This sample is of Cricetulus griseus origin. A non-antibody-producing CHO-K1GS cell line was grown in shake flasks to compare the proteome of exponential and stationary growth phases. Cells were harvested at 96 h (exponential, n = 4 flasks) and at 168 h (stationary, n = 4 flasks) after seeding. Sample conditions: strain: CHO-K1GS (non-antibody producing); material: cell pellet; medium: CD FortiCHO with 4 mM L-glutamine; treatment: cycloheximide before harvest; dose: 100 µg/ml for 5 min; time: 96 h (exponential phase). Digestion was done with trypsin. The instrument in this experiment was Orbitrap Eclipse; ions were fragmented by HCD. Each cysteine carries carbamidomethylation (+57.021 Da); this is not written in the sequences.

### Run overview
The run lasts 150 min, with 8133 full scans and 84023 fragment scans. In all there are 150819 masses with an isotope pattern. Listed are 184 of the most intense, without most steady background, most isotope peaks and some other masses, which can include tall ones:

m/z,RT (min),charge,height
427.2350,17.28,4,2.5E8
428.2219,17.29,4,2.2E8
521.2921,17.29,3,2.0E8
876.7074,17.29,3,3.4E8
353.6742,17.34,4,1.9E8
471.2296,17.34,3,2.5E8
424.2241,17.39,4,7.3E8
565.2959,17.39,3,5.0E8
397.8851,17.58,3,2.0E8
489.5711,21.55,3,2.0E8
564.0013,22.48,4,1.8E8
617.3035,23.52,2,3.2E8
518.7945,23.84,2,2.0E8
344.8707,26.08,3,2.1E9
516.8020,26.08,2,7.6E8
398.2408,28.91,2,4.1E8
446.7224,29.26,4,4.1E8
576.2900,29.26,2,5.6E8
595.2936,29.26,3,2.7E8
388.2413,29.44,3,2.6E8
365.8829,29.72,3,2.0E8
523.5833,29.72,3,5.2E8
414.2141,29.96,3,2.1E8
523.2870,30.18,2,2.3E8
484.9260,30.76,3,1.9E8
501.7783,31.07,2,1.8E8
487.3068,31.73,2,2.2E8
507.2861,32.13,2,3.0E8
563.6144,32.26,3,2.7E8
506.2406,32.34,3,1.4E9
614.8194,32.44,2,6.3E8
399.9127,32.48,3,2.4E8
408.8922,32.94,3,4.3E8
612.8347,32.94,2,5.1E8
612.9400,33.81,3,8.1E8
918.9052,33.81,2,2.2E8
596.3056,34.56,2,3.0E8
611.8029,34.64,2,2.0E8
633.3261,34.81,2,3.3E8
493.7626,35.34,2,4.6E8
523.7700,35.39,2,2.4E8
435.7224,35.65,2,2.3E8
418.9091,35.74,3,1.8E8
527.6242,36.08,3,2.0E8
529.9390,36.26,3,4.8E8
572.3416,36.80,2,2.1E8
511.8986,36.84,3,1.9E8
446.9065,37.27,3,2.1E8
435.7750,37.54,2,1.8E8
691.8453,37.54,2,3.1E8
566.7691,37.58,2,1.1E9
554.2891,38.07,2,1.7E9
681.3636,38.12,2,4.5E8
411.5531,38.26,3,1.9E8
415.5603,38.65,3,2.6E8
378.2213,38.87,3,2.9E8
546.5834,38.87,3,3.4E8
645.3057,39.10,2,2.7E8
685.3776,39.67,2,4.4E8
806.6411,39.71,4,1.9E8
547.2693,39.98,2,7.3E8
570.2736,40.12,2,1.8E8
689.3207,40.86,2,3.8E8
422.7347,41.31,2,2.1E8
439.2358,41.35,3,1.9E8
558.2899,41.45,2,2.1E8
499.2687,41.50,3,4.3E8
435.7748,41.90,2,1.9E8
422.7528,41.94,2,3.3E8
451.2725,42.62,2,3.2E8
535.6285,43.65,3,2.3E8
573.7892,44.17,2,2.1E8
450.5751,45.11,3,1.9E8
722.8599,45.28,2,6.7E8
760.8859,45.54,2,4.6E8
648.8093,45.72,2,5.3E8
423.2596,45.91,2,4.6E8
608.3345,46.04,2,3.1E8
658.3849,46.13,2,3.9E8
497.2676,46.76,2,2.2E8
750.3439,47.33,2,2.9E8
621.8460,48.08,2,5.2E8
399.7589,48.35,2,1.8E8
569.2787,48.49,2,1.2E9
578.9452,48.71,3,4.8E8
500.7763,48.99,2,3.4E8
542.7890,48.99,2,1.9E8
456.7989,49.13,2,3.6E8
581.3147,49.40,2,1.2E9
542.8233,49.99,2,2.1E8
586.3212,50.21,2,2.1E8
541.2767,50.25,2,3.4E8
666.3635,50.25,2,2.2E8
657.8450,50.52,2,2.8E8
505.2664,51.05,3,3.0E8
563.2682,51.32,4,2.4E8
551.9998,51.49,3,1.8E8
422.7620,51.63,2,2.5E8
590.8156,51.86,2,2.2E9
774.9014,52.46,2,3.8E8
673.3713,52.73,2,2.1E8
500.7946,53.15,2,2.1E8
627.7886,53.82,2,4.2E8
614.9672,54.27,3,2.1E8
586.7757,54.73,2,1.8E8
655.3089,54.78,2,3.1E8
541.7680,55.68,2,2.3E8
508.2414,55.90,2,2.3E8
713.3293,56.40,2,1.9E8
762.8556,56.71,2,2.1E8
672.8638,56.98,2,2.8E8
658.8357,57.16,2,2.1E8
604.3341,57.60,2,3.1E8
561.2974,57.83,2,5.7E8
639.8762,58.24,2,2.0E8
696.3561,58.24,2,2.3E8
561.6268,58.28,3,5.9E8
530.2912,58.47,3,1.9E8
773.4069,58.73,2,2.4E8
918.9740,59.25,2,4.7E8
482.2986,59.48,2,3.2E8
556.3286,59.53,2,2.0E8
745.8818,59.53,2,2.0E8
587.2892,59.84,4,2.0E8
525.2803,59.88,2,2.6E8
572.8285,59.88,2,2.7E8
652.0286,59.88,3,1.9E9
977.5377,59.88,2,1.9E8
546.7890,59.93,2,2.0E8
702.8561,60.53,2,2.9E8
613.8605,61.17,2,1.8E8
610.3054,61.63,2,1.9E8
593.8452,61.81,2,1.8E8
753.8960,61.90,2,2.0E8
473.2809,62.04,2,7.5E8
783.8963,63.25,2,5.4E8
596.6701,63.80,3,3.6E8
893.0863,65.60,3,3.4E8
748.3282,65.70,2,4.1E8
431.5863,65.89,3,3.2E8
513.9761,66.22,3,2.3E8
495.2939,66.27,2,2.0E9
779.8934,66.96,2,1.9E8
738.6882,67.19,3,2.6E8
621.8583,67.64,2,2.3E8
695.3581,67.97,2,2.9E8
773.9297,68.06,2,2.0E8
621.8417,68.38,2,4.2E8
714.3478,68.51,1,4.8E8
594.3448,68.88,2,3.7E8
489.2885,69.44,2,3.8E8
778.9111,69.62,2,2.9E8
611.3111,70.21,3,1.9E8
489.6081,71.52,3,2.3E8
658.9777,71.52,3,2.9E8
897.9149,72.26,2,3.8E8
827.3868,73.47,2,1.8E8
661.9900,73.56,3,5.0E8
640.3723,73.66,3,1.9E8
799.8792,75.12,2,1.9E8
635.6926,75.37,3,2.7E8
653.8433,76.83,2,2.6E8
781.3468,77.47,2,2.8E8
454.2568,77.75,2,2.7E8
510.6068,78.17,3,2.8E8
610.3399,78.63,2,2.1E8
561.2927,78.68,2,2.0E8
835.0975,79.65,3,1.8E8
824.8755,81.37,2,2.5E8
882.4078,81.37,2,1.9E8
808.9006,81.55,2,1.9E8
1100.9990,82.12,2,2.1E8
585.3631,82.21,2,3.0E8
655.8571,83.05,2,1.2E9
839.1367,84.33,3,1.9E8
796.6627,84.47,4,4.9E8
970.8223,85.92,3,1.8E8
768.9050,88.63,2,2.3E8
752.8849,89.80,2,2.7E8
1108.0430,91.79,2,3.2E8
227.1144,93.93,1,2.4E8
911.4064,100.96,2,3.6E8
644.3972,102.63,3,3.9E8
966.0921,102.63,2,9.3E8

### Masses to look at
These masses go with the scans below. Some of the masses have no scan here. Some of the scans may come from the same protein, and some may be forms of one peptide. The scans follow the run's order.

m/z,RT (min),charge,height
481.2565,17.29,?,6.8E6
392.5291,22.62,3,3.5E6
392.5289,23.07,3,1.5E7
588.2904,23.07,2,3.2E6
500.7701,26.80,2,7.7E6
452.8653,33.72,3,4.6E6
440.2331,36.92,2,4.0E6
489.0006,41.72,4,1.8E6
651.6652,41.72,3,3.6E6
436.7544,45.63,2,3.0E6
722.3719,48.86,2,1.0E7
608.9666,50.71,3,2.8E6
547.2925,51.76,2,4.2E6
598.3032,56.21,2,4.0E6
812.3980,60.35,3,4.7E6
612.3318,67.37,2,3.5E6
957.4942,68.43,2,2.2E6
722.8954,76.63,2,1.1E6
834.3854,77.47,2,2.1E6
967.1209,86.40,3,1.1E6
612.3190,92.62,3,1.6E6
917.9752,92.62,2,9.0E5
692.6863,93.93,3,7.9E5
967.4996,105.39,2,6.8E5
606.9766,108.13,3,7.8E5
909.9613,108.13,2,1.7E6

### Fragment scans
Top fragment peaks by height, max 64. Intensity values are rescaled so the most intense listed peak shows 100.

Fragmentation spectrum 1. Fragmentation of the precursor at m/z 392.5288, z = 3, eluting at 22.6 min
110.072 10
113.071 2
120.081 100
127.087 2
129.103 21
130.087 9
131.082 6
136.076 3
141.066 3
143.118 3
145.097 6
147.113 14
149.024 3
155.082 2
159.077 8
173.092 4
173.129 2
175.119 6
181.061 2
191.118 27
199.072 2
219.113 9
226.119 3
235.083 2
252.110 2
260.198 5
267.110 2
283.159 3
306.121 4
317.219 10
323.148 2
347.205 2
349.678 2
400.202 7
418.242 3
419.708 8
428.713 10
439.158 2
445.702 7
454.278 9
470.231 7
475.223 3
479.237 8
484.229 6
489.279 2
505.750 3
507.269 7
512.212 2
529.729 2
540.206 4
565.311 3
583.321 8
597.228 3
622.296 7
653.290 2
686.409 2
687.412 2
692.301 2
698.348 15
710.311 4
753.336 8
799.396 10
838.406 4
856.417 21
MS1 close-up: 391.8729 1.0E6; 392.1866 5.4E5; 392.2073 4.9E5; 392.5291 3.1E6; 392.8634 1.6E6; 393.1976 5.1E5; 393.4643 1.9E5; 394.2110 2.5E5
Peptide: FATGTDEHGLK - 99%
From: Methionine--tRNA ligase, mitochondrial (Mars2, G3HL10)
Assignments: y1 +K at 147.113, y2 +L at 260.198, y3 +G at 317.219, y4 +H at 454.278, y5 +E at 583.321, y6 +D at 698.348, y6²⁺ at 349.678, y7 +T at 799.396, y7²⁺ at 400.202, y8 +G at 856.417, y8²⁺ at 428.713, y9²⁺ +T at 479.237, b2 +FA at 219.113, y1-H2O at 129.103, y1-NH3 at 130.087, y5-H2O at 565.311, y5-H2O²⁺ at 283.159, y8-H2O at 838.406, y8-H2O²⁺ at 419.708, y9-H2O²⁺ at 470.231, y10-H2O²⁺ at 505.750, a2 at 191.118, internal TG-CO at 131.082, internal TG-H2O at 141.066, internal AT-CO at 145.097, internal AT-H2O at 155.082, internal TG at 159.077, internal AT at 173.092, internal EH at 267.110, internal DEHG at 439.158, immonium H at 110.072, immonium F at 120.081

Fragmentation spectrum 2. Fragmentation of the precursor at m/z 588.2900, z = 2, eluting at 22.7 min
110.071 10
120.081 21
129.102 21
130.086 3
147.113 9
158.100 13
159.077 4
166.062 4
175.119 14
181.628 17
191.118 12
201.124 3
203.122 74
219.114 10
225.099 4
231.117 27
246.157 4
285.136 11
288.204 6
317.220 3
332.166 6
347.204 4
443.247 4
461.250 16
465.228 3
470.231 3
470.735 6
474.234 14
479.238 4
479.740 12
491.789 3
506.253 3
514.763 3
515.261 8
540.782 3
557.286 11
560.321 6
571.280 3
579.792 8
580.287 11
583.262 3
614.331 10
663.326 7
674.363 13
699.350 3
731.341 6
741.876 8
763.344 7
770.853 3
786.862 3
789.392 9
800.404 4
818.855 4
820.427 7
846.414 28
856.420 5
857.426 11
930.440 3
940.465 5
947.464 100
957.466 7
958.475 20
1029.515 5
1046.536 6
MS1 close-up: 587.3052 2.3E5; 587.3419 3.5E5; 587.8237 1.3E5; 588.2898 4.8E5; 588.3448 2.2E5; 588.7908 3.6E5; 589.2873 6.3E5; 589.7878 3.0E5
The same neutral mass as scan 1, at another charge and at about the same time. The peaks in common include that scan's b2, y1, y3, y8 and y9²⁺.
Peptide: FATGTDEHGLK - 90%
From: Methionine--tRNA ligase, mitochondrial (Mars2, G3HL10)
Assignments: y1 +K at 147.113, y3 +GL at 317.220, y8 at 856.420, y9 +T at 957.466, y9²⁺ at 479.238, b2 +FA at 219.114, y1-H2O at 129.102, y1-NH3 at 130.086, y9-H2O²⁺ at 470.231, a2 at 191.118, immonium H at 110.071, immonium F at 120.081
Likely also present: MVTGDNVNTAR, 2+, precursor 589.29. Ions: y1 at 175.119, b2 at 231.117, y2 at 246.157, b3 at 332.166, y3 at 347.204, y4 at 461.250, y5 at 560.321, y6 at 674.363, y7 at 789.392, y8 at 846.414, y9 at 947.464

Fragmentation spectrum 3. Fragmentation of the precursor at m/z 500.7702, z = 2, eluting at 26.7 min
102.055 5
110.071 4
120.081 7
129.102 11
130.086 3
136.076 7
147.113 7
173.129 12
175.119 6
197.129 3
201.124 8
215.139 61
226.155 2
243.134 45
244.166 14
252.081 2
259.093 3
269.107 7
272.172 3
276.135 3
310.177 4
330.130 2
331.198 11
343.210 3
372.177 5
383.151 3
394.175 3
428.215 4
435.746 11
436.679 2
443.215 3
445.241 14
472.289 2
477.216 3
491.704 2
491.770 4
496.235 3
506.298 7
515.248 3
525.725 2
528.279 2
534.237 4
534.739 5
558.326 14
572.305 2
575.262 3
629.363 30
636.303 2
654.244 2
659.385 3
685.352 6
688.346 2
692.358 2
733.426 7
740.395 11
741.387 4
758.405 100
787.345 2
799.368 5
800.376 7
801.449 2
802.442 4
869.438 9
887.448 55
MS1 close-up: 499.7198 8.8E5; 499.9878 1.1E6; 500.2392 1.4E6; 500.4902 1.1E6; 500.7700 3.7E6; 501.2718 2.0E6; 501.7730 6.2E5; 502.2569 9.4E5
Peptide: IEEALNSPK - 99%
From: Receptor-type tyrosine-protein phosphatase alpha (I79_005039, G3H444)
Assignments: y1 +K at 147.113, y2 +P at 244.166, y3 +S at 331.198, y4 +N at 445.241, y5 +L at 558.326, y6 +A at 629.363, y7 +E at 758.405, y8 +E at 887.448, b2 +IE at 243.134, b3 +E at 372.177, b4 +A at 443.215, y1-H2O at 129.102, y1-NH3 at 130.086, y2-H2O at 226.155, y4-NH3 at 428.215, y7-H2O at 740.395, y8-H2O at 869.438, a2 at 215.139, parent-H2O²⁺ at 491.770, internal EE at 259.093, internal EEA at 330.130, immonium E at 102.055

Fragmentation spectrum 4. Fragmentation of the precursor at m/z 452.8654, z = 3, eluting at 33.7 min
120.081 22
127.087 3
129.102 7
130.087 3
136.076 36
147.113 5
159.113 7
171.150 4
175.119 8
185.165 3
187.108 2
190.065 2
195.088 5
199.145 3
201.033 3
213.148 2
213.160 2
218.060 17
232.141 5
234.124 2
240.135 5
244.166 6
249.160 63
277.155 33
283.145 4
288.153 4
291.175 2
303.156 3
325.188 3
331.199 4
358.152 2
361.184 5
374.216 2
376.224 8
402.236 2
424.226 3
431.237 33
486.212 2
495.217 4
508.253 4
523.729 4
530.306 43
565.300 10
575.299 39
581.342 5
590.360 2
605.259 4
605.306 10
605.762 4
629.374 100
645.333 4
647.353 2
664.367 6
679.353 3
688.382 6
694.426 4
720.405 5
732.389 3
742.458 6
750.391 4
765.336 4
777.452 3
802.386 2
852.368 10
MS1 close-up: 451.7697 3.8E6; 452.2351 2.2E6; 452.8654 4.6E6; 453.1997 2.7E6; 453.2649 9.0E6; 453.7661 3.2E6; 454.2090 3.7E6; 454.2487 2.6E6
Peptide: FYGHSCPFEGR - 99%
From: Methionine--tRNA ligase, mitochondrial (Mars2, G3HL10)
Assignments: y1 +R at 175.119, y2 +G at 232.141, y3 +E at 361.184, y4 +F at 508.253, y5 +P at 605.306, y5²⁺ at 303.156, y6 +C at 765.336, y7 +S at 852.368, y8²⁺ +H at 495.217, y9²⁺ +G at 523.729, y10²⁺ +Y at 605.259, y8-H2O²⁺ at 486.212, a2 at 283.145, internal YGH at 358.152, immonium F at 120.081, immonium Y at 136.076, y10²⁺ M+1 at 605.762
Likely also present: YIVVGAQR, 2+, precursor 453.26. Ions: b2 at 277.155, y3 at 374.216, b3 at 376.224, y4 at 431.237, y5 at 530.306, y6 at 629.374, y7 at 742.458

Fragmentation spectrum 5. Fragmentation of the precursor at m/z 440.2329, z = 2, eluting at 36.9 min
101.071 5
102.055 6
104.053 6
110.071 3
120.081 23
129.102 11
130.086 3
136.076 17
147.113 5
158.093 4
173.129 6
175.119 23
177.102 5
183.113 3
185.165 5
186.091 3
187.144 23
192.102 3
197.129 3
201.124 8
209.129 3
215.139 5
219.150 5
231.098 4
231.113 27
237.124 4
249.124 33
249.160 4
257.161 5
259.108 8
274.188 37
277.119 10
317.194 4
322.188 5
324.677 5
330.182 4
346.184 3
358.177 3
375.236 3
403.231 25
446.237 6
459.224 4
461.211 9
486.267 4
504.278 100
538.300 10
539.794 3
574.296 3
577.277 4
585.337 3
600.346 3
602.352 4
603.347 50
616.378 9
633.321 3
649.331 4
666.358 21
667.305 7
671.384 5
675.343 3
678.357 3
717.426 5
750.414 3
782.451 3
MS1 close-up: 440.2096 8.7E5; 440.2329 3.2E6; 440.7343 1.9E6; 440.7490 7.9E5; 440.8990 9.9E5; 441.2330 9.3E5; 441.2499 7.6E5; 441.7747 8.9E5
Peptide: EFVTEVR - 99%
From: Receptor-type tyrosine-protein phosphatase alpha (I79_005039, G3H444)
Assignments: y1 +R at 175.119, y2 +V at 274.188, y3 +E at 403.231, y4 +T at 504.278, y5 +V at 603.347, y6 +F at 750.414, b2 +EF at 277.119, y1-NH3 at 158.093, y2-NH3 at 257.161, y4-H2O at 486.267, y5-H2O at 585.337, b2-H2O at 259.108, b3-H2O at 358.177, b4-H2O at 459.224, a1 at 102.055, a2 at 249.124, internal VT-CO at 173.129, internal VT-H2O at 183.113, internal VT at 201.124, internal TE at 231.098, immonium F at 120.081

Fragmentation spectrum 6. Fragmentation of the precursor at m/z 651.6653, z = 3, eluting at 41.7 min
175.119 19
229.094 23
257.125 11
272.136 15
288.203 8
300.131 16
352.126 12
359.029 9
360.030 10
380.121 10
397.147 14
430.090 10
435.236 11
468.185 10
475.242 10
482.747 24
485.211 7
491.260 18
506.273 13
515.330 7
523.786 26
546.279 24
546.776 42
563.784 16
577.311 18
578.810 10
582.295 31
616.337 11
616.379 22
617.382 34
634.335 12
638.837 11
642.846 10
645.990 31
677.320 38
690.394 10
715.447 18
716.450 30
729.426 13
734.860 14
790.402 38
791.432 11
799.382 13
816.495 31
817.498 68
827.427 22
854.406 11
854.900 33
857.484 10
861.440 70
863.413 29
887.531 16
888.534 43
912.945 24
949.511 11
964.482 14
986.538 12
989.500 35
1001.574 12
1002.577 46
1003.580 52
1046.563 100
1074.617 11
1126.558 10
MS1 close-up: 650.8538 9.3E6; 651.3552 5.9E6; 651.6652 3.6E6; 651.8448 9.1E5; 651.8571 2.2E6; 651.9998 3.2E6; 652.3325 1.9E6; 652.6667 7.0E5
Peptide: KVQEAAAEHQALMAWNR - 99%
From: Receptor-type tyrosine-protein phosphatase alpha (I79_005039, G3H444)
Assignments: y1 +R at 175.119, y3 +WN at 475.242, y4 +A at 546.279, y5 +M at 677.320, y6 +L at 790.402, y7 +A at 861.440, y8 +Q at 989.500, y9 +H at 1126.558, y9²⁺ at 563.784, y13²⁺ at 734.860, y14²⁺ +E at 799.382, y15²⁺ +Q at 863.413, y16²⁺ +V at 912.945, b8 at 827.427, b9 +H at 964.482, b9²⁺ at 482.747, b10²⁺ +Q at 546.776, b11²⁺ +A at 582.295, b12²⁺ +L at 638.837, y2-NH3 at 272.136, y15-H2O²⁺ at 854.406, y15-NH3²⁺ at 854.900, parent-NH3³⁺ at 645.990
Likely also present: GGNANATVTQVLR, 2+, precursor 650.85. Ions: b3 at 229.094, y2 at 288.203, b4 at 300.131, b6 at 485.211, y4 at 515.330, y5 at 616.379, y6 at 715.447, y7 at 816.495, y8 at 887.531, y9 at 1001.574

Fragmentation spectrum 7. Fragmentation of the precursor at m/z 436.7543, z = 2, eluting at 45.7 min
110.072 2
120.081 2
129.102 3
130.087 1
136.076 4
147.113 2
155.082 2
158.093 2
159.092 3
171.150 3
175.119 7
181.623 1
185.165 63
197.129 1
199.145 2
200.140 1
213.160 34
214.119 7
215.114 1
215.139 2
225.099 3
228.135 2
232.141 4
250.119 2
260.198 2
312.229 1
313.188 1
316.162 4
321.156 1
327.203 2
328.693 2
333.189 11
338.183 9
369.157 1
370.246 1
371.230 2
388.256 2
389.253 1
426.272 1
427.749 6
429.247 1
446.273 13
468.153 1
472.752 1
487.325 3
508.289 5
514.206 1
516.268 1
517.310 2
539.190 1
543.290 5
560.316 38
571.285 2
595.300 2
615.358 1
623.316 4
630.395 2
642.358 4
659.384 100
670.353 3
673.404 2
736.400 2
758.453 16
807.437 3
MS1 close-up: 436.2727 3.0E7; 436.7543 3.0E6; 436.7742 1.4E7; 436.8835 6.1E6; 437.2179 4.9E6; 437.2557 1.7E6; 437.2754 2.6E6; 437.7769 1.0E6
Peptide: QAWVQLK - 90%
From: Receptor-type tyrosine-protein phosphatase alpha (I79_005039, G3H444)
Assignments: y1 +K at 147.113, y2 +L at 260.198, y3 +Q at 388.256, y4 +V at 487.325, y5 +W at 673.404, y1-H2O at 129.102, y1-NH3 at 130.087, y3-H2O at 370.246, y3-NH3 at 371.230, y5-NH3²⁺ at 328.693, b3-NH3 at 369.157, b5-H2O at 595.300, parent-H2O²⁺ at 427.749, immonium W at 159.092
Likely also present: IVVNLTGR, 2+, precursor 436.27. Ions: y1 at 175.119, b2 at 213.160, y2 at 232.141, b3 at 312.229, y3 at 333.189, b4 at 426.272, y4 at 446.273, y5 at 560.316, y6 at 659.384, y7 at 758.453

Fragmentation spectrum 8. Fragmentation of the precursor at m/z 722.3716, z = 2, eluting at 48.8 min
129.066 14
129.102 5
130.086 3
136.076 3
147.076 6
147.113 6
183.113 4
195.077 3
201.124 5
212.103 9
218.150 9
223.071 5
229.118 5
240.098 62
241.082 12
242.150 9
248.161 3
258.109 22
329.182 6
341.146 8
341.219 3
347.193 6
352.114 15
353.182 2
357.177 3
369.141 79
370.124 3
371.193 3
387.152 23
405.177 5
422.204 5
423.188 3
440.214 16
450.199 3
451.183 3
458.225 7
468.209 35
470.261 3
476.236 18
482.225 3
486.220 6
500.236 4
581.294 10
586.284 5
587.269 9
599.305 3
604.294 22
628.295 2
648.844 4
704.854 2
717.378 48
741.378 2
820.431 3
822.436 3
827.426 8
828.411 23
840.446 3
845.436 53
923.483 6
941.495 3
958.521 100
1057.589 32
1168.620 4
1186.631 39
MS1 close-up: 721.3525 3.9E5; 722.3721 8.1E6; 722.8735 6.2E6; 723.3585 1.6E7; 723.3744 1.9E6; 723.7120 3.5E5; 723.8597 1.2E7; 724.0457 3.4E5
Peptide: EQEVLQLQEEAK - 99%
From: Receptor-type tyrosine-protein phosphatase alpha (I79_005039, G3H444)
Assignments: y1 +K at 147.113, y2 +A at 218.150, y3 +E at 347.193, y4 +E at 476.236, y5 +Q at 604.294, y6 +L at 717.378, y7 +Q at 845.436, y8 +L at 958.521, y9 +V at 1057.589, y10 +E at 1186.631, b2 +EQ at 258.109, b3 +E at 387.152, b4 +V at 486.220, b5 +L at 599.305, b7 +QL at 840.446, y1-H2O at 129.102, y1-NH3 at 130.086, y2-NH3 at 201.124, y3-H2O at 329.182, y4-H2O at 458.225, y5-H2O at 586.284, y5-NH3 at 587.269, y7-H2O at 827.426, y7-NH3 at 828.411, y8-NH3 at 941.495, y10-H2O at 1168.620, y11-H2O²⁺ at 648.844, b2-H2O at 240.098, b2-NH3 at 241.082, b3-H2O at 369.141, b3-NH3 at 370.124, b4-H2O at 468.209, b5-H2O at 581.294, b7-H2O at 822.436, internal EV at 229.118, internal LQ at 242.150, internal VLQ at 341.219, internal LQE-H2O at 353.182, internal QEV at 357.177, internal LQE at 371.193, internal QEVL at 470.261, internal LQEE at 500.236

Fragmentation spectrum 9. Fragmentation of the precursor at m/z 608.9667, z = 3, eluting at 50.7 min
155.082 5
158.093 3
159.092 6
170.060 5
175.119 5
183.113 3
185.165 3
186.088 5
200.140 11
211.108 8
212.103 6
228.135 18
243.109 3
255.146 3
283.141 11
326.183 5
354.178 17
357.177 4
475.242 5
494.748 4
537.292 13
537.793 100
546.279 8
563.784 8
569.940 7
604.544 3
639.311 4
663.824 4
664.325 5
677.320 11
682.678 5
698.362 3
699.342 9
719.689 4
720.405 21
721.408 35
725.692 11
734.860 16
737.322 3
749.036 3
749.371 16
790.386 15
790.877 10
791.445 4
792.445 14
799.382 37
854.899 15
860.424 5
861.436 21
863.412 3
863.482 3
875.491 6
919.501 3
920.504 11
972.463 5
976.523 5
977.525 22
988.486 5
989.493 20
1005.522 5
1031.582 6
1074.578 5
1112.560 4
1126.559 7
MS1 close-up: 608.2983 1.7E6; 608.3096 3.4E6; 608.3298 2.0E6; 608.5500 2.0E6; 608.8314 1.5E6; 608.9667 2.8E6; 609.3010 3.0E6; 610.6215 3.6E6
Relative to scan 6, the neutral mass is about 128.10 Da lighter. Shared peaks include that scan's y5, y7, y8, y9, y9²⁺, y13²⁺, y14²⁺ and y15²⁺.
Peptide: VQEAAAEHQALMAWNR - 99%
From: Receptor-type tyrosine-protein phosphatase alpha (I79_005039, G3H444)
Assignments: y1 +R at 175.119, y3 +WN at 475.242, y4 +A at 546.279, y5 +M at 677.320, y7 +AL at 861.436, y8 +Q at 989.493, y9 +H at 1126.559, y9²⁺ at 563.784, y11²⁺ +AE at 663.824, y13²⁺ +AA at 734.860, y14²⁺ +E at 799.382, y15²⁺ +Q at 863.412, b2 +VQ at 228.135, b3 +E at 357.177, y1-NH3 at 158.093, y15-NH3²⁺ at 854.899, b2-NH3 at 211.108, a2 at 200.140, immonium W at 159.092, y11²⁺ M+1 at 664.325
Likely also present: AAPGGAAPTIFSR, 2+, precursor 608.33. Ions: b5 at 354.178, y6 at 720.405, y7 at 791.445, y9 at 919.501, y10 at 976.523

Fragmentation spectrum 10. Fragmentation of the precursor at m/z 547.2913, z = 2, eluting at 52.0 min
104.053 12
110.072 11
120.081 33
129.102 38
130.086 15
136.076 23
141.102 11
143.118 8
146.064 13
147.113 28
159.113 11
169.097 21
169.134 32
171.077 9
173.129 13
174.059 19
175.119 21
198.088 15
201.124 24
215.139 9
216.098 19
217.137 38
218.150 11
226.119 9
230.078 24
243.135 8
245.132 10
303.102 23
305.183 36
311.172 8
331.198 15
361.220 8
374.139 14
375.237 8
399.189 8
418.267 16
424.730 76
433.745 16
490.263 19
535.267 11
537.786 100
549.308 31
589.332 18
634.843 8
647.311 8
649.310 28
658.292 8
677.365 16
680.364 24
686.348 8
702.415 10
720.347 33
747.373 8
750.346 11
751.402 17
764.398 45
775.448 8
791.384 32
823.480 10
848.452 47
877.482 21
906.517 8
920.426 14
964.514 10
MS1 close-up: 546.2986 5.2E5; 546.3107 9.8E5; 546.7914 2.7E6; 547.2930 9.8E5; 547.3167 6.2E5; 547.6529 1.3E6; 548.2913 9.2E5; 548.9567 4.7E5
Peptide: unknown
Several fragments fit a peptide of similar m/z: QSLSQMLSAK, 2+, precursor 546.79. Ions: y1 at 147.113, b2 at 216.098, y2 at 218.150, y3 at 305.183, y4 at 418.267, y5 at 549.308, y6 at 677.365, y7 at 764.398, y8 at 877.482, y9 at 964.514

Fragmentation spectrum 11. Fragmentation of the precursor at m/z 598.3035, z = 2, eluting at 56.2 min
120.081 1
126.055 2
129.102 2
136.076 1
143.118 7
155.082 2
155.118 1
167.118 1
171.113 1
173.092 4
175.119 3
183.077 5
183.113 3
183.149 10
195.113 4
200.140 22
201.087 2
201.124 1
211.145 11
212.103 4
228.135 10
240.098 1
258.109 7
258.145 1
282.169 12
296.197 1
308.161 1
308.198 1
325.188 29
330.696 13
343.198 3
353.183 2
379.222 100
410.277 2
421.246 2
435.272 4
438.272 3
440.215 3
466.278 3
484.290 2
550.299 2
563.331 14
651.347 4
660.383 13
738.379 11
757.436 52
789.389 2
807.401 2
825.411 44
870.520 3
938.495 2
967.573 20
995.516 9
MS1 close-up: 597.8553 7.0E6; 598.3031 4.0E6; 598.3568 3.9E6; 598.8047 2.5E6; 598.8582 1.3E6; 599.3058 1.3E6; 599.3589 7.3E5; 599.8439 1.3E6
Peptide: EAGISSTDFIR - 99%
From: Methionine--tRNA ligase, mitochondrial (Mars2, G3HL10)
Assignments: y1 +R at 175.119, y3 +FI at 435.272, y4 +D at 550.299, y5 +T at 651.347, y6 +S at 738.379, y7 +S at 825.411, y8 +I at 938.495, y9 +G at 995.516, b2 +EA at 201.087, b3 +G at 258.109, y7-H2O at 807.401, b2-H2O at 183.077, b3-H2O at 240.098, b4-H2O at 353.183, b5-H2O at 440.215, a2 at 173.092, internal GIS at 258.145, immonium F at 120.081
Likely also present: NLPLPPPPPPR, 2+, precursor 597.86. Ions: b2 at 228.135, b3 at 325.188, b4 at 438.272, y4 at 466.278, y5 at 563.331, y6 at 660.383, y7 at 757.436, y8 at 870.520, y9 at 967.573

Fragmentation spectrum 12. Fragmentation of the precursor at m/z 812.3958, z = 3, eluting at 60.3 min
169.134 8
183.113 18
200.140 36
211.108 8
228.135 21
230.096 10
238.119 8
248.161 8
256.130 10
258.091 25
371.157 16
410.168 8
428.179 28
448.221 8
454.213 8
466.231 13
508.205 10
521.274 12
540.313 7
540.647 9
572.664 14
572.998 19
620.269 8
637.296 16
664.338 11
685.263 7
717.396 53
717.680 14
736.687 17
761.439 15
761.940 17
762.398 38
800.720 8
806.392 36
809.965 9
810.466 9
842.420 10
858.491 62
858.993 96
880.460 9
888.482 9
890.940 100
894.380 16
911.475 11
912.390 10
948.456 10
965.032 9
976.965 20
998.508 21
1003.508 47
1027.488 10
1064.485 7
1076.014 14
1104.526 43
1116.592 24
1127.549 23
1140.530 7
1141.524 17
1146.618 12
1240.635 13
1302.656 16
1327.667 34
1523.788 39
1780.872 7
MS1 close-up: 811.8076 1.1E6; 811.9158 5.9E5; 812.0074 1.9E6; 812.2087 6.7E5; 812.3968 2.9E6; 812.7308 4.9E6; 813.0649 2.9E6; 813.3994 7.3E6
Peptide: QVGPTGDPCPVSLESGHPVSWTK - 99%
From: Methionine--tRNA ligase, mitochondrial (Mars2, G3HL10)
Assignments: y2 +TK at 248.161, y4 +SW at 521.274, y6 +PV at 717.396, y8 +GH at 911.475, y9 +S at 998.508, y10 +E at 1127.549, y11 +L at 1240.635, y12 +S at 1327.667, y12²⁺ at 664.338, y14 +PV at 1523.788, y14²⁺ at 762.398, y15²⁺ +C at 842.420, y16 +P at 1780.872, y16²⁺ at 890.940, y17²⁺ +D at 948.456, y18²⁺ +G at 976.965, y19²⁺ +T at 1027.488, y20²⁺ +P at 1076.014, y20³⁺ at 717.680, y21²⁺ +G at 1104.526, y21³⁺ at 736.687, b2 +QV at 228.135, b9 at 912.390, b2-NH3 at 211.108, b5-NH3 at 466.231, b7-H2O at 637.296, b9-H2O at 894.380, a2 at 200.140, parent-H2O³⁺ at 806.392, internal PC-CO at 230.096, internal GPT-H2O at 238.119, internal GPT at 256.130, internal PC at 258.091, internal PTGD at 371.157, internal PCPV at 454.213

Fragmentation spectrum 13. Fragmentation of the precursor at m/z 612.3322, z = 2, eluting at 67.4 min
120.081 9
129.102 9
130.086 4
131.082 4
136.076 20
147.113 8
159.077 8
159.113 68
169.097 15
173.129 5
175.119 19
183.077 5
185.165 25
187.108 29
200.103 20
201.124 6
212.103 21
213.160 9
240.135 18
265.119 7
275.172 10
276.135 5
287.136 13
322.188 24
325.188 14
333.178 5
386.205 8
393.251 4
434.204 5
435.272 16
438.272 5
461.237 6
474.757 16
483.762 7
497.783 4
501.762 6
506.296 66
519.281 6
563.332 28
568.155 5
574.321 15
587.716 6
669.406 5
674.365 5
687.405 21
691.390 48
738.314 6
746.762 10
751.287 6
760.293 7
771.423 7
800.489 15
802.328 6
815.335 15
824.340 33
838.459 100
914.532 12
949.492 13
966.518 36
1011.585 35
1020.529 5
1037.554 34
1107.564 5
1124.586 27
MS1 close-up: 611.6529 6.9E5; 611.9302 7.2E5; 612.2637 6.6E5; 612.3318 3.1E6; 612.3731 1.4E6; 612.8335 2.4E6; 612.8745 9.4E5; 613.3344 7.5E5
Peptide: VSAQFQQLFR - 99%
From: Methionine--tRNA ligase, mitochondrial (Mars2, G3HL10)
Assignments: y1 +R at 175.119, y2 +F at 322.188, y3 +L at 435.272, y4 +Q at 563.332, y5 +Q at 691.390, y6 +F at 838.459, y7 +Q at 966.518, y7²⁺ at 483.762, y8 +A at 1037.554, y8²⁺ at 519.281, y9 +S at 1124.586, b2 +VS at 187.108, b4 +AQ at 386.205, y5-NH3 at 674.365, y7-NH3 at 949.492, y8-NH3 at 1020.529, y9-NH3 at 1107.564, b2-H2O at 169.097, b3-H2O at 240.135, a2 at 159.113, internal SA-CO at 131.082, internal SA at 159.077, internal AQ at 200.103, internal QF at 276.135, internal SAQ at 287.136, internal SAQF at 434.204, immonium F at 120.081

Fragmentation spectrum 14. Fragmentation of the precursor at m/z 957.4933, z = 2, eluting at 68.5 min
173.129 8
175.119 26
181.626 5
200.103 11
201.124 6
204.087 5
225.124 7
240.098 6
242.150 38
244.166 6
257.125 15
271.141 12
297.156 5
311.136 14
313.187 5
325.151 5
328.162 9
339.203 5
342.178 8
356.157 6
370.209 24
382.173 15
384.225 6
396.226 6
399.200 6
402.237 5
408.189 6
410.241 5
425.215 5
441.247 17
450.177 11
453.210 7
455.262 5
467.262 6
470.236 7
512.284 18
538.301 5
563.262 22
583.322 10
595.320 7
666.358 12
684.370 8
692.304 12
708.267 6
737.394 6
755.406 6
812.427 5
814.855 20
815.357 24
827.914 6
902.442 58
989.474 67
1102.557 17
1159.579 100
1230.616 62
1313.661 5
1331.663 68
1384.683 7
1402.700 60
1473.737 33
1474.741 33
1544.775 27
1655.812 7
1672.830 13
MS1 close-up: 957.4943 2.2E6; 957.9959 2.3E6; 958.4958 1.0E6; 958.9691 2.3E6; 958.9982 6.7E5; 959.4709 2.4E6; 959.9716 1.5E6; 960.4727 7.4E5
Peptide: IQQAAATAGLSPIELCDR - 99%
From: Methionine--tRNA ligase, mitochondrial (Mars2, G3HL10)
Assignments: y1 +R at 175.119, y3 +CD at 450.177, y4 +L at 563.262, y5 +E at 692.304, y7 +PI at 902.442, y8 +S at 989.474, y9 +L at 1102.557, y10 +G at 1159.579, y11 +A at 1230.616, y12 +T at 1331.663, y13 +A at 1402.700, y14 +A at 1473.737, y15 +A at 1544.775, y16 +Q at 1672.830, b2 +IQ at 242.150, b3 +Q at 370.209, b4 +A at 441.247, b5 +A at 512.284, b6 +A at 583.322, b7 +T at 684.370, b8 +A at 755.406, b9 +G at 812.427, y12-H2O at 1313.661, y13-H2O at 1384.683, y16-NH3 at 1655.812, y16-H2O²⁺ at 827.914, b2-NH3 at 225.124, b7-H2O at 666.358, b8-H2O at 737.394, internal LS-CO at 173.129, internal QA at 200.103, internal LS at 201.124, internal QQ at 257.125, internal QAA at 271.141, internal QQA at 328.162, internal QAAA at 342.178, internal QQAA at 399.200, y14 M+1 at 1474.741

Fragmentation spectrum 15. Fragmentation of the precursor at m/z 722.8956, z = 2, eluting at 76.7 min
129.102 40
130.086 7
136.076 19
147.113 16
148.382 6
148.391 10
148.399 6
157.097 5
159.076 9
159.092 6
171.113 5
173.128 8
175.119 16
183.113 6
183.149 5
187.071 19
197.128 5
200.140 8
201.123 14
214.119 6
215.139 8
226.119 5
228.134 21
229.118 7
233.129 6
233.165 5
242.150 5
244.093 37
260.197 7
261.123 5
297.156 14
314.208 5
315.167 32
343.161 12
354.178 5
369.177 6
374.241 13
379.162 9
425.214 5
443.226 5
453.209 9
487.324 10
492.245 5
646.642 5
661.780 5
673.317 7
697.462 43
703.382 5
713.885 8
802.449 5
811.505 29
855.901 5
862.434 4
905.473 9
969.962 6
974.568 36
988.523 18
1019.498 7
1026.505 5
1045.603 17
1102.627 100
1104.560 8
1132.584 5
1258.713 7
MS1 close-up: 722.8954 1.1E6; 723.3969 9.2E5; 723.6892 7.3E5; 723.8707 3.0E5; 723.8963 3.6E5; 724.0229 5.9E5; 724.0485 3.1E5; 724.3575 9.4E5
Peptide: GEGVGAYNPLLNLK - 99%
From: Dermatan-sulfate epimerase (Dse, G3HJW4)
Assignments: y1 +K at 147.113, y2 +L at 260.197, y3 +N at 374.241, y4 +L at 487.324, y6 +PL at 697.462, y7 +N at 811.505, y8 +Y at 974.568, y9 +A at 1045.603, y10 +G at 1102.627, y12 +GV at 1258.713, b2 +GE at 187.071, b3 +G at 244.093, b4 +V at 343.161, y1-H2O at 129.102, y1-NH3 at 130.086, b6-H2O at 453.209, a2 at 159.076, a4 at 315.167, parent-H2O²⁺ at 713.885, internal GV at 157.097, internal LN-CO at 200.140, internal GVG at 214.119, internal LN at 228.134, immonium Y at 136.076

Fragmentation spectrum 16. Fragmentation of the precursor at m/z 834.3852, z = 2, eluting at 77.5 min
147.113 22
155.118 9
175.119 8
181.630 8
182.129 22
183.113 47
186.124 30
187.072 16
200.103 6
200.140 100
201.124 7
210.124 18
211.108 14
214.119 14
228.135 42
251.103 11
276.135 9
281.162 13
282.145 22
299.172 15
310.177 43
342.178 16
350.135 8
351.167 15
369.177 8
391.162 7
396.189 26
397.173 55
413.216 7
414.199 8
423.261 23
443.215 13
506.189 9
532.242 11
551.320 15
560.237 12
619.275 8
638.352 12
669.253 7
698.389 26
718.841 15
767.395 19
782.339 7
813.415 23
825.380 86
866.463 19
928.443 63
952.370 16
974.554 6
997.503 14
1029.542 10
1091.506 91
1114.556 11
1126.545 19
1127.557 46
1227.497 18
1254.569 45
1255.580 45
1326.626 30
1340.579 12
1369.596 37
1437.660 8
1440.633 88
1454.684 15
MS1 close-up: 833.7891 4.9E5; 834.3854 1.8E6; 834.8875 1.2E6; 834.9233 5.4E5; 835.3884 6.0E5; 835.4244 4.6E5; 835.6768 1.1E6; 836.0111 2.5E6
Peptide: QVADYYDDFQIYK - 99%
From: Methionine--tRNA ligase, mitochondrial (Mars2, G3HL10)
Assignments: y1 +K at 147.113, y2 +Y at 310.177, y3 +I at 423.261, y4 +Q at 551.320, y5 +F at 698.389, y6 +D at 813.415, y7 +D at 928.443, y8 +Y at 1091.506, y9 +Y at 1254.569, y10 +D at 1369.596, y11 +A at 1440.633, b2 +QV at 228.135, b3 +A at 299.172, b4 +D at 414.199, y9-NH3²⁺ at 619.275, b2-H2O at 210.124, b2-NH3 at 211.108, b3-H2O at 281.162, b3-NH3 at 282.145, b4-H2O at 396.189, b4-NH3 at 397.173, b5-NH3 at 560.237, b8-H2O at 952.370, b10-H2O at 1227.497, b11-H2O at 1340.579, a2 at 200.140, parent-H2O²⁺ at 825.380, internal AD at 187.072, internal FQ at 276.135, internal ADY at 350.135, internal DFQ at 391.162, internal DDFQ at 506.189, y9 M+1 at 1255.580

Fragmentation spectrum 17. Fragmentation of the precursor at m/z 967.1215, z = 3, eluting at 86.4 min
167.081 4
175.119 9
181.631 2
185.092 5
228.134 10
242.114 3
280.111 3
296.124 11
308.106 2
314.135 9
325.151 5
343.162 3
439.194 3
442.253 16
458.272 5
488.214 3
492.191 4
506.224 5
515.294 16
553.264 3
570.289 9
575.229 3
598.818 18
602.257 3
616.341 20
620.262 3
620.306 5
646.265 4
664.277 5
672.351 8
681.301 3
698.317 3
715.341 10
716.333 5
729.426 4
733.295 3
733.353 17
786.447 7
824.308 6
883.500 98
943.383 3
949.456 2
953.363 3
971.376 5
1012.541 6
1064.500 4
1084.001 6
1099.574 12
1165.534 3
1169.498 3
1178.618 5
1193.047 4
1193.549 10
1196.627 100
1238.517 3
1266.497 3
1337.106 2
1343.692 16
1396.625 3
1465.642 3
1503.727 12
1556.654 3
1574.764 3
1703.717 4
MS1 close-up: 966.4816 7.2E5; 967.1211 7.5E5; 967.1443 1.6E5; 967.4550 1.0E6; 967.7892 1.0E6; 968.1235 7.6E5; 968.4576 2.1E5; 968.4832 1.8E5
Peptide: INPSGTYPSFCTACFPSEPGLTGPSVR - 99%
From: Methionine--tRNA ligase, mitochondrial (Mars2, G3HL10)
Assignments: y1 +R at 175.119, y4 +PSV at 458.272, y5 +G at 515.294, y6 +T at 616.341, y7 +L at 729.426, y8 +G at 786.447, y9 +P at 883.500, y9²⁺ at 442.253, y10 +E at 1012.541, y11 +S at 1099.574, y12 +P at 1196.627, y12²⁺ at 598.818, y13 +F at 1343.692, y13²⁺ at 672.351, y14 +C at 1503.727, y15 +A at 1574.764, y20²⁺ at 1084.001, y21²⁺ +Y at 1165.534, b2 +IN at 228.134, b6 at 570.289, b7 +Y at 733.353, b10 +PSF at 1064.500, b13 +CTA at 1396.625, b14 +C at 1556.654, b15 +F at 1703.717, y12-H2O at 1178.618, b6-NH3 at 553.264, b7-H2O at 715.341, internal PS-H2O at 167.081, internal PS at 185.092, internal PSG at 242.114, internal FC-CO at 280.111, internal PSE-H2O at 296.124, internal FC at 308.106, internal PSE at 314.135, internal PSGT at 343.162, internal PSFC at 492.191, internal PSGTY at 506.224, internal PSFCTA at 664.277

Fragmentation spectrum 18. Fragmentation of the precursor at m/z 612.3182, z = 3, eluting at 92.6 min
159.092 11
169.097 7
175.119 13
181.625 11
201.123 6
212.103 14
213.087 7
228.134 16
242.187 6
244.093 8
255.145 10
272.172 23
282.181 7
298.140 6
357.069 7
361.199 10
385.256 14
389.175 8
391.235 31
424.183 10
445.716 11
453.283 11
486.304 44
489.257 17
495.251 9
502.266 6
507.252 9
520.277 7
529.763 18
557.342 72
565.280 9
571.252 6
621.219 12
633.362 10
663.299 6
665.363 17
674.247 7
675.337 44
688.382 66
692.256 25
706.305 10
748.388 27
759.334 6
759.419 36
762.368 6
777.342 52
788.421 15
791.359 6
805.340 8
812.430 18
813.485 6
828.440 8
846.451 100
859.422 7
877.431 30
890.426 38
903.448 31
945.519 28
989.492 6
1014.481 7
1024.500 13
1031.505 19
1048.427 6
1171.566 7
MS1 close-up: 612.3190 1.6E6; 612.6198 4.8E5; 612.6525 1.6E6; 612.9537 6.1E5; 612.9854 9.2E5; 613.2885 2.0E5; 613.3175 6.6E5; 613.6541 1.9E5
Peptide: VQAEDYALVSAMATLPR - 99%
From: Methionine--tRNA ligase, mitochondrial (Mars2, G3HL10)
Assignments: y1 +R at 175.119, y2 +P at 272.172, y3 +L at 385.256, y4 +T at 486.304, y5 +A at 557.342, y6 +M at 688.382, y7 +A at 759.419, y8 +S at 846.451, y9 +V at 945.519, b2 +VQ at 228.134, b6 at 706.305, b7 +A at 777.342, b8 +L at 890.426, b9 +V at 989.492, y2-NH3 at 255.145, y8-H2O at 828.440, b7-H2O at 759.334
Likely also present: KIPNPDFFEDLEPFK, 3+, precursor 612.65. Ions: b2 at 242.187, y3 at 391.235, b4 at 453.283, y4 at 520.277, y5 at 633.362, b6 at 665.363, y6 at 748.388, b7 at 812.430, y7 at 877.431, y8 at 1024.500, y9 at 1171.566

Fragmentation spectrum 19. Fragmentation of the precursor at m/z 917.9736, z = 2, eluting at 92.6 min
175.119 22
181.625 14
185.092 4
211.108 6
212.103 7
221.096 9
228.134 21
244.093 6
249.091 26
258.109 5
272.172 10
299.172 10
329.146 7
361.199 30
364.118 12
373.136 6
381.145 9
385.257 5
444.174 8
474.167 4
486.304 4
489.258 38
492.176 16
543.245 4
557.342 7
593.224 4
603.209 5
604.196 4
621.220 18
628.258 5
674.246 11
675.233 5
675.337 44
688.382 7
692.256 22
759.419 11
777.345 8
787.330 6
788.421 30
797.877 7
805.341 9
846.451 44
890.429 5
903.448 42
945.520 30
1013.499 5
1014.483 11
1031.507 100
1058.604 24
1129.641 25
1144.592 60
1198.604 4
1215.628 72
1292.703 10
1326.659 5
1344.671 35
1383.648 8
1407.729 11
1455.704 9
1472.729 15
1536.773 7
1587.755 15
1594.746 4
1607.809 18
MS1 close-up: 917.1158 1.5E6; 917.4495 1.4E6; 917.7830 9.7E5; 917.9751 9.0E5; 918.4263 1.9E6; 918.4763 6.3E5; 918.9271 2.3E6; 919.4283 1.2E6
The same neutral mass as scan 18, in a different charge state and at about the same time. Recurring here: that scan's y2, y3, y4, y5, y6, y7, y8 and y9.
Peptide: VQAEDYALVSAMATLPR - 99%
From: Methionine--tRNA ligase, mitochondrial (Mars2, G3HL10)
Assignments: y1 +R at 175.119, y2 +P at 272.172, y3 +L at 385.257, y4 +T at 486.304, y5 +A at 557.342, y6 +M at 688.382, y7 +A at 759.419, y8 +S at 846.451, y9 +V at 945.520, y10 +L at 1058.604, y11 +A at 1129.641, y12 +Y at 1292.703, y13 +D at 1407.729, y14 +E at 1536.773, y15 +A at 1607.809, b2 +VQ at 228.134, b3 +A at 299.172, b5 +ED at 543.245, b7 +YA at 777.345, b8 +L at 890.429, b2-NH3 at 211.108, internal QAE at 329.146, internal QAED at 444.174
Likely also present: M[Oxidation]TDQEAIQDLWQWR, 2+, precursor 918.43. Ions: b2 at 249.091, y2 at 361.199, b3 at 364.118, y3 at 489.258, b4 at 492.176, b5 at 621.220, y4 at 675.337, b6 at 692.256, y5 at 788.421, b7 at 805.341, y6 at 903.448, y7 at 1031.507, y8 at 1144.592, y9 at 1215.628, y10 at 1344.671, y11 at 1472.729, y12 at 1587.755

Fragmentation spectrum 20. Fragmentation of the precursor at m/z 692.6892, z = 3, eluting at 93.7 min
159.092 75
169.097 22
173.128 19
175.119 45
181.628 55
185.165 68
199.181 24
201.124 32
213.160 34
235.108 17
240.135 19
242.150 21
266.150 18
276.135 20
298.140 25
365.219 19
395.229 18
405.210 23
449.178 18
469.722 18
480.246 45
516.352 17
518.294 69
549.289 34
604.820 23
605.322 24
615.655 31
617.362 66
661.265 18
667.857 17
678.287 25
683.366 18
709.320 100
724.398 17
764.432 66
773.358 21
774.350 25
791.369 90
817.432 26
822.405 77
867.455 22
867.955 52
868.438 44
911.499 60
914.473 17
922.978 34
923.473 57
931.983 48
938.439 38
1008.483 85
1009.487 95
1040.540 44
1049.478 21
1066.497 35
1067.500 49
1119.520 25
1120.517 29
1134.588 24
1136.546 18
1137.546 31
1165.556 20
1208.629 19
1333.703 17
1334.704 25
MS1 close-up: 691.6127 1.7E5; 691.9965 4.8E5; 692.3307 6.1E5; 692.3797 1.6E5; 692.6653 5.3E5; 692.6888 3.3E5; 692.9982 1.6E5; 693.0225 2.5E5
Peptide: EKMPPAVDPAEFFVLTER - 90%
From: Receptor-type tyrosine-protein phosphatase alpha (I79_005039, G3H444)
Assignments: y1 +R at 175.119, y3 +TE at 405.210, y4 +L at 518.294, y5 +V at 617.362, y6 +F at 764.432, y7 +F at 911.499, y8 +E at 1040.540, y10 +PA at 1208.629, y10²⁺ at 604.820, b11 at 1165.556, b2-H2O at 240.135, b4-NH3²⁺ at 235.108, internal PPA at 266.150, internal PAE at 298.140, internal PPAV at 365.219, internal PPAVD at 480.246, y10²⁺ M+1 at 605.322
Likely also present: QHEAPDLFQWLCSDSLK, 3+, precursor 692.00. Ions: y5 at 549.289, b6 at 678.287, y6 at 709.320, b7 at 791.369, y7 at 822.405, b8 at 938.439, y8 at 1008.483, b9 at 1066.497, y9 at 1136.546

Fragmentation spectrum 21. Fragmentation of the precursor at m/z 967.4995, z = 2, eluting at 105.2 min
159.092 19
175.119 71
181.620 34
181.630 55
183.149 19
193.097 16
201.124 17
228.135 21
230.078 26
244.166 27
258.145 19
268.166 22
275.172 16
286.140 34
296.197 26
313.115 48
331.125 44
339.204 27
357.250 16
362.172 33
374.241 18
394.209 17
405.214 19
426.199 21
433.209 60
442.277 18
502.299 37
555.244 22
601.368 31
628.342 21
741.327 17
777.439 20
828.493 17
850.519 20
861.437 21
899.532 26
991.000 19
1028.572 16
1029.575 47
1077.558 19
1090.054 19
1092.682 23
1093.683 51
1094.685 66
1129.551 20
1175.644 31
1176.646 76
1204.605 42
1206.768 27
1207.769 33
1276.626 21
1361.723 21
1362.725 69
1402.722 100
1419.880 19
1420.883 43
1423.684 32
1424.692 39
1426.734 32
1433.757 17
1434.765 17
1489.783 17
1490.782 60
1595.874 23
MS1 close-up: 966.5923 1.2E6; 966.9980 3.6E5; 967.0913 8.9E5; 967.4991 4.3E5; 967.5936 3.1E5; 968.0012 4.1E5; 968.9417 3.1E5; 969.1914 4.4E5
Peptide: DNTLGAWFEAQVVQVQK as its M+1 isotope - 90%
From: E3 ubiquitin-protein ligase UHRF (H671_5g15174, A0A061I1Z0)
Assignments: y2 +QK at 275.172, y3 +V at 374.241, y4 +Q at 502.299, y5 +V at 601.368, y7 +QV at 828.493, y8 +A at 899.532, y9 +E at 1028.572, y10 +F at 1175.644, y11 +W at 1361.723, y13 +GA at 1489.783, b2 +DN at 230.078, b3 +T at 331.125, y2-NH3 at 258.145, b3-H2O at 313.115, b4-H2O at 426.199, b6-NH3 at 555.244, b7-NH3 at 741.327, immonium W at 159.092, y9 M+1 at 1029.575, y10 M+1 at 1176.646, y11 M+1 at 1362.725, y13 M+1 at 1490.782

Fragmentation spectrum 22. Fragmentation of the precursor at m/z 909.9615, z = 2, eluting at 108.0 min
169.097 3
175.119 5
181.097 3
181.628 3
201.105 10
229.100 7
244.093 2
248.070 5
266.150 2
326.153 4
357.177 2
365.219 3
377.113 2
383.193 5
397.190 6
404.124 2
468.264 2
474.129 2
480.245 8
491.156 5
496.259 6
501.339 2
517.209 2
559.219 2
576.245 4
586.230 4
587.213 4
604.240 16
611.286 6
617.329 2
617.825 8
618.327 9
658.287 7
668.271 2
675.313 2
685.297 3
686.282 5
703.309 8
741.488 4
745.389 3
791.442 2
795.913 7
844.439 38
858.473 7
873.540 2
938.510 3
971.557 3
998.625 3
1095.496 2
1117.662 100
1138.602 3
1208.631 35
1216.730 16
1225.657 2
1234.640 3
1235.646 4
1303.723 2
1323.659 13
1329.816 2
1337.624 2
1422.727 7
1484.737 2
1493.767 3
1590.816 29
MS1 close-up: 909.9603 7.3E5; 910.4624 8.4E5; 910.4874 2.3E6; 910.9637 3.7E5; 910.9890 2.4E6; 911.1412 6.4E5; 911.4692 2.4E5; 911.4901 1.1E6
Peptide: MPPAVDPAEFFVLTER - 90%
From: Receptor-type tyrosine-protein phosphatase alpha (I79_005039, G3H444)
Assignments: y1 +R at 175.119, y10 at 1208.631, y11 +D at 1323.659, y12 +V at 1422.727, y13 +A at 1493.767, y14 +P at 1590.816, y14²⁺ at 795.913, y15²⁺ +P at 844.439, b2 +MP at 229.100, b3 +P at 326.153, b4 +A at 397.190, b5 +V at 496.259, b6 +D at 611.286, a2 at 201.105, a5 at 468.264, internal PPA at 266.150, internal PPAV at 365.219, internal PAVD at 383.193, internal PPAVD at 480.245
Likely also present: SCENLVPFSTALQLLK, 2+, precursor 910.49. Ions: b2 at 248.070, b3 at 377.113, b4 at 491.156, y4 at 501.339, b5 at 604.240, b6 at 703.309, y8 at 873.540, y10 at 1117.662, y11 at 1216.730, y12 at 1329.816

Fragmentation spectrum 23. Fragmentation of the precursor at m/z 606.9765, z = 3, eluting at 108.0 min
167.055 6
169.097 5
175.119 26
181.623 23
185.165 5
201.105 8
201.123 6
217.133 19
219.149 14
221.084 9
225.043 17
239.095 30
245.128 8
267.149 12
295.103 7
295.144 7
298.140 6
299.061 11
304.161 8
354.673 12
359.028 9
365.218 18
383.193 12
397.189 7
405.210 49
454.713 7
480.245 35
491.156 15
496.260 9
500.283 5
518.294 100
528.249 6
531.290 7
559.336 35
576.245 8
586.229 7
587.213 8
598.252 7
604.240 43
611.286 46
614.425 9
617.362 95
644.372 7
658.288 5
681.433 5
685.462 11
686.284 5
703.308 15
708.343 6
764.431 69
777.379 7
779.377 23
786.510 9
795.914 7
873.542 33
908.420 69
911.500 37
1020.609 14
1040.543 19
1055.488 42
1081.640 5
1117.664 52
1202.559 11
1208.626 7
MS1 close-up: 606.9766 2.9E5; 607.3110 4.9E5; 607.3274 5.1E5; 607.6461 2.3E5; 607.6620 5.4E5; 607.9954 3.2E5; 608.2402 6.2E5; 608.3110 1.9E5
The same neutral mass as scan 22, at another charge and at about the same time. Recurring here: that scan's b4, b5, b6, y1, y10 and y14²⁺.
Peptide: MPPAVDPAEFFVLTER - 98%
From: Receptor-type tyrosine-protein phosphatase alpha (I79_005039, G3H444)
Assignments: y1 +R at 175.119, y2 +E at 304.161, y3 +T at 405.210, y4 +L at 518.294, y5 +V at 617.362, y6 +F at 764.431, y7 +F at 911.500, y8 +E at 1040.543, y10 +PA at 1208.626, y14²⁺ at 795.914, b4 at 397.189, b5 +V at 496.260, b6 +D at 611.286, b7 +P at 708.343, b8 +A at 779.377, b9 +E at 908.420, b10 +F at 1055.488, b11 +F at 1202.559, y4-H2O at 500.283, a2 at 201.105, internal PA at 169.097, internal FF-CO at 267.149, internal FF at 295.144, internal PAE at 298.140, internal PPAV at 365.218, internal PAVD at 383.193, internal PPAVD at 480.245
Likely also present: SCENLVPFSTALQLLK, 3+, precursor 607.33. Ions: b4 at 491.156, b5 at 604.240, y5 at 614.425, y6 at 685.462, b6 at 703.308, y7 at 786.510, y8 at 873.542, y9 at 1020.609, y10 at 1117.664

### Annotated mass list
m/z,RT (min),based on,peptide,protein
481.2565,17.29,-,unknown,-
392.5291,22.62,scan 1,FATGTDEHGLK,Mars2
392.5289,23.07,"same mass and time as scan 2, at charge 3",FATGTDEHGLK,Mars2
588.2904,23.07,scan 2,FATGTDEHGLK,Mars2
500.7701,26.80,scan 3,IEEALNSPK,Receptor-type tyrosine-protein phosphatase alpha (G3H444)
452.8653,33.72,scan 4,FYGHSCPFEGR,Mars2
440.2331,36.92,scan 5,EFVTEVR,Receptor-type tyrosine-protein phosphatase alpha (G3H444)
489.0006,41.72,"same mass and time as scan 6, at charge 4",KVQEAAAEHQALMAWNR,Receptor-type tyrosine-protein phosphatase alpha (G3H444)
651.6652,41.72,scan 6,KVQEAAAEHQALMAWNR,Receptor-type tyrosine-protein phosphatase alpha (G3H444)
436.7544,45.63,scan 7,QAWVQLK,Receptor-type tyrosine-protein phosphatase alpha (G3H444)
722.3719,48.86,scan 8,EQEVLQLQEEAK,Receptor-type tyrosine-protein phosphatase alpha (G3H444)
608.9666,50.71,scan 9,VQEAAAEHQALMAWNR,Receptor-type tyrosine-protein phosphatase alpha (G3H444)
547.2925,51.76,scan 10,unknown,-
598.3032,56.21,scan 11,EAGISSTDFIR,Mars2
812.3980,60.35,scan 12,QVGPTGDPCPVSLESGHPVSWTK,Mars2
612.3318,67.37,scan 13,VSAQFQQLFR,Mars2
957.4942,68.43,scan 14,IQQAAATAGLSPIELCDR,Mars2
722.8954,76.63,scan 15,GEGVGAYNPLLNLK,Dse
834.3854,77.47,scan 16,QVADYYDDFQIYK,Mars2
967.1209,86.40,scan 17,INPSGTYPSFCTACFPSEPGLTGPSVR,Mars2
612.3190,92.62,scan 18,VQAEDYALVSAMATLPR,Mars2
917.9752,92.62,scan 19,VQAEDYALVSAMATLPR,Mars2
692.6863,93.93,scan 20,EKMPPAVDPAEFFVLTER,Receptor-type tyrosine-protein phosphatase alpha (G3H444)
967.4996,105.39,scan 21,DNTLGAWFEAQVVQVQK as its M+1 isotope,E3 ubiquitin-protein ligase UHRF (A0A061I1Z0)
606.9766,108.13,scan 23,MPPAVDPAEFFVLTER,Receptor-type tyrosine-protein phosphatase alpha (G3H444)
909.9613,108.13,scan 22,MPPAVDPAEFFVLTER,Receptor-type tyrosine-protein phosphatase alpha (G3H444)

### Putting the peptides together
- Scans 1, 2, 4, 11, 12, 13, 14, 16, 17, 18 and 19: 9 peptides of Methionine--tRNA ligase, mitochondrial (Mars2, G3HL10). These scans cover residues 81-130, 178-200, 408-464 and 550-560 of its 586 residues.
- Scans 3, 5, 6, 7, 8, 9, 20, 22 and 23: 8 peptides of Receptor-type tyrosine-protein phosphatase alpha (I79_005039, G3H444). These scans cover residues 916-933, 947-953, 968-984, 1021-1039 and 1051-1059 of its 1074 residues.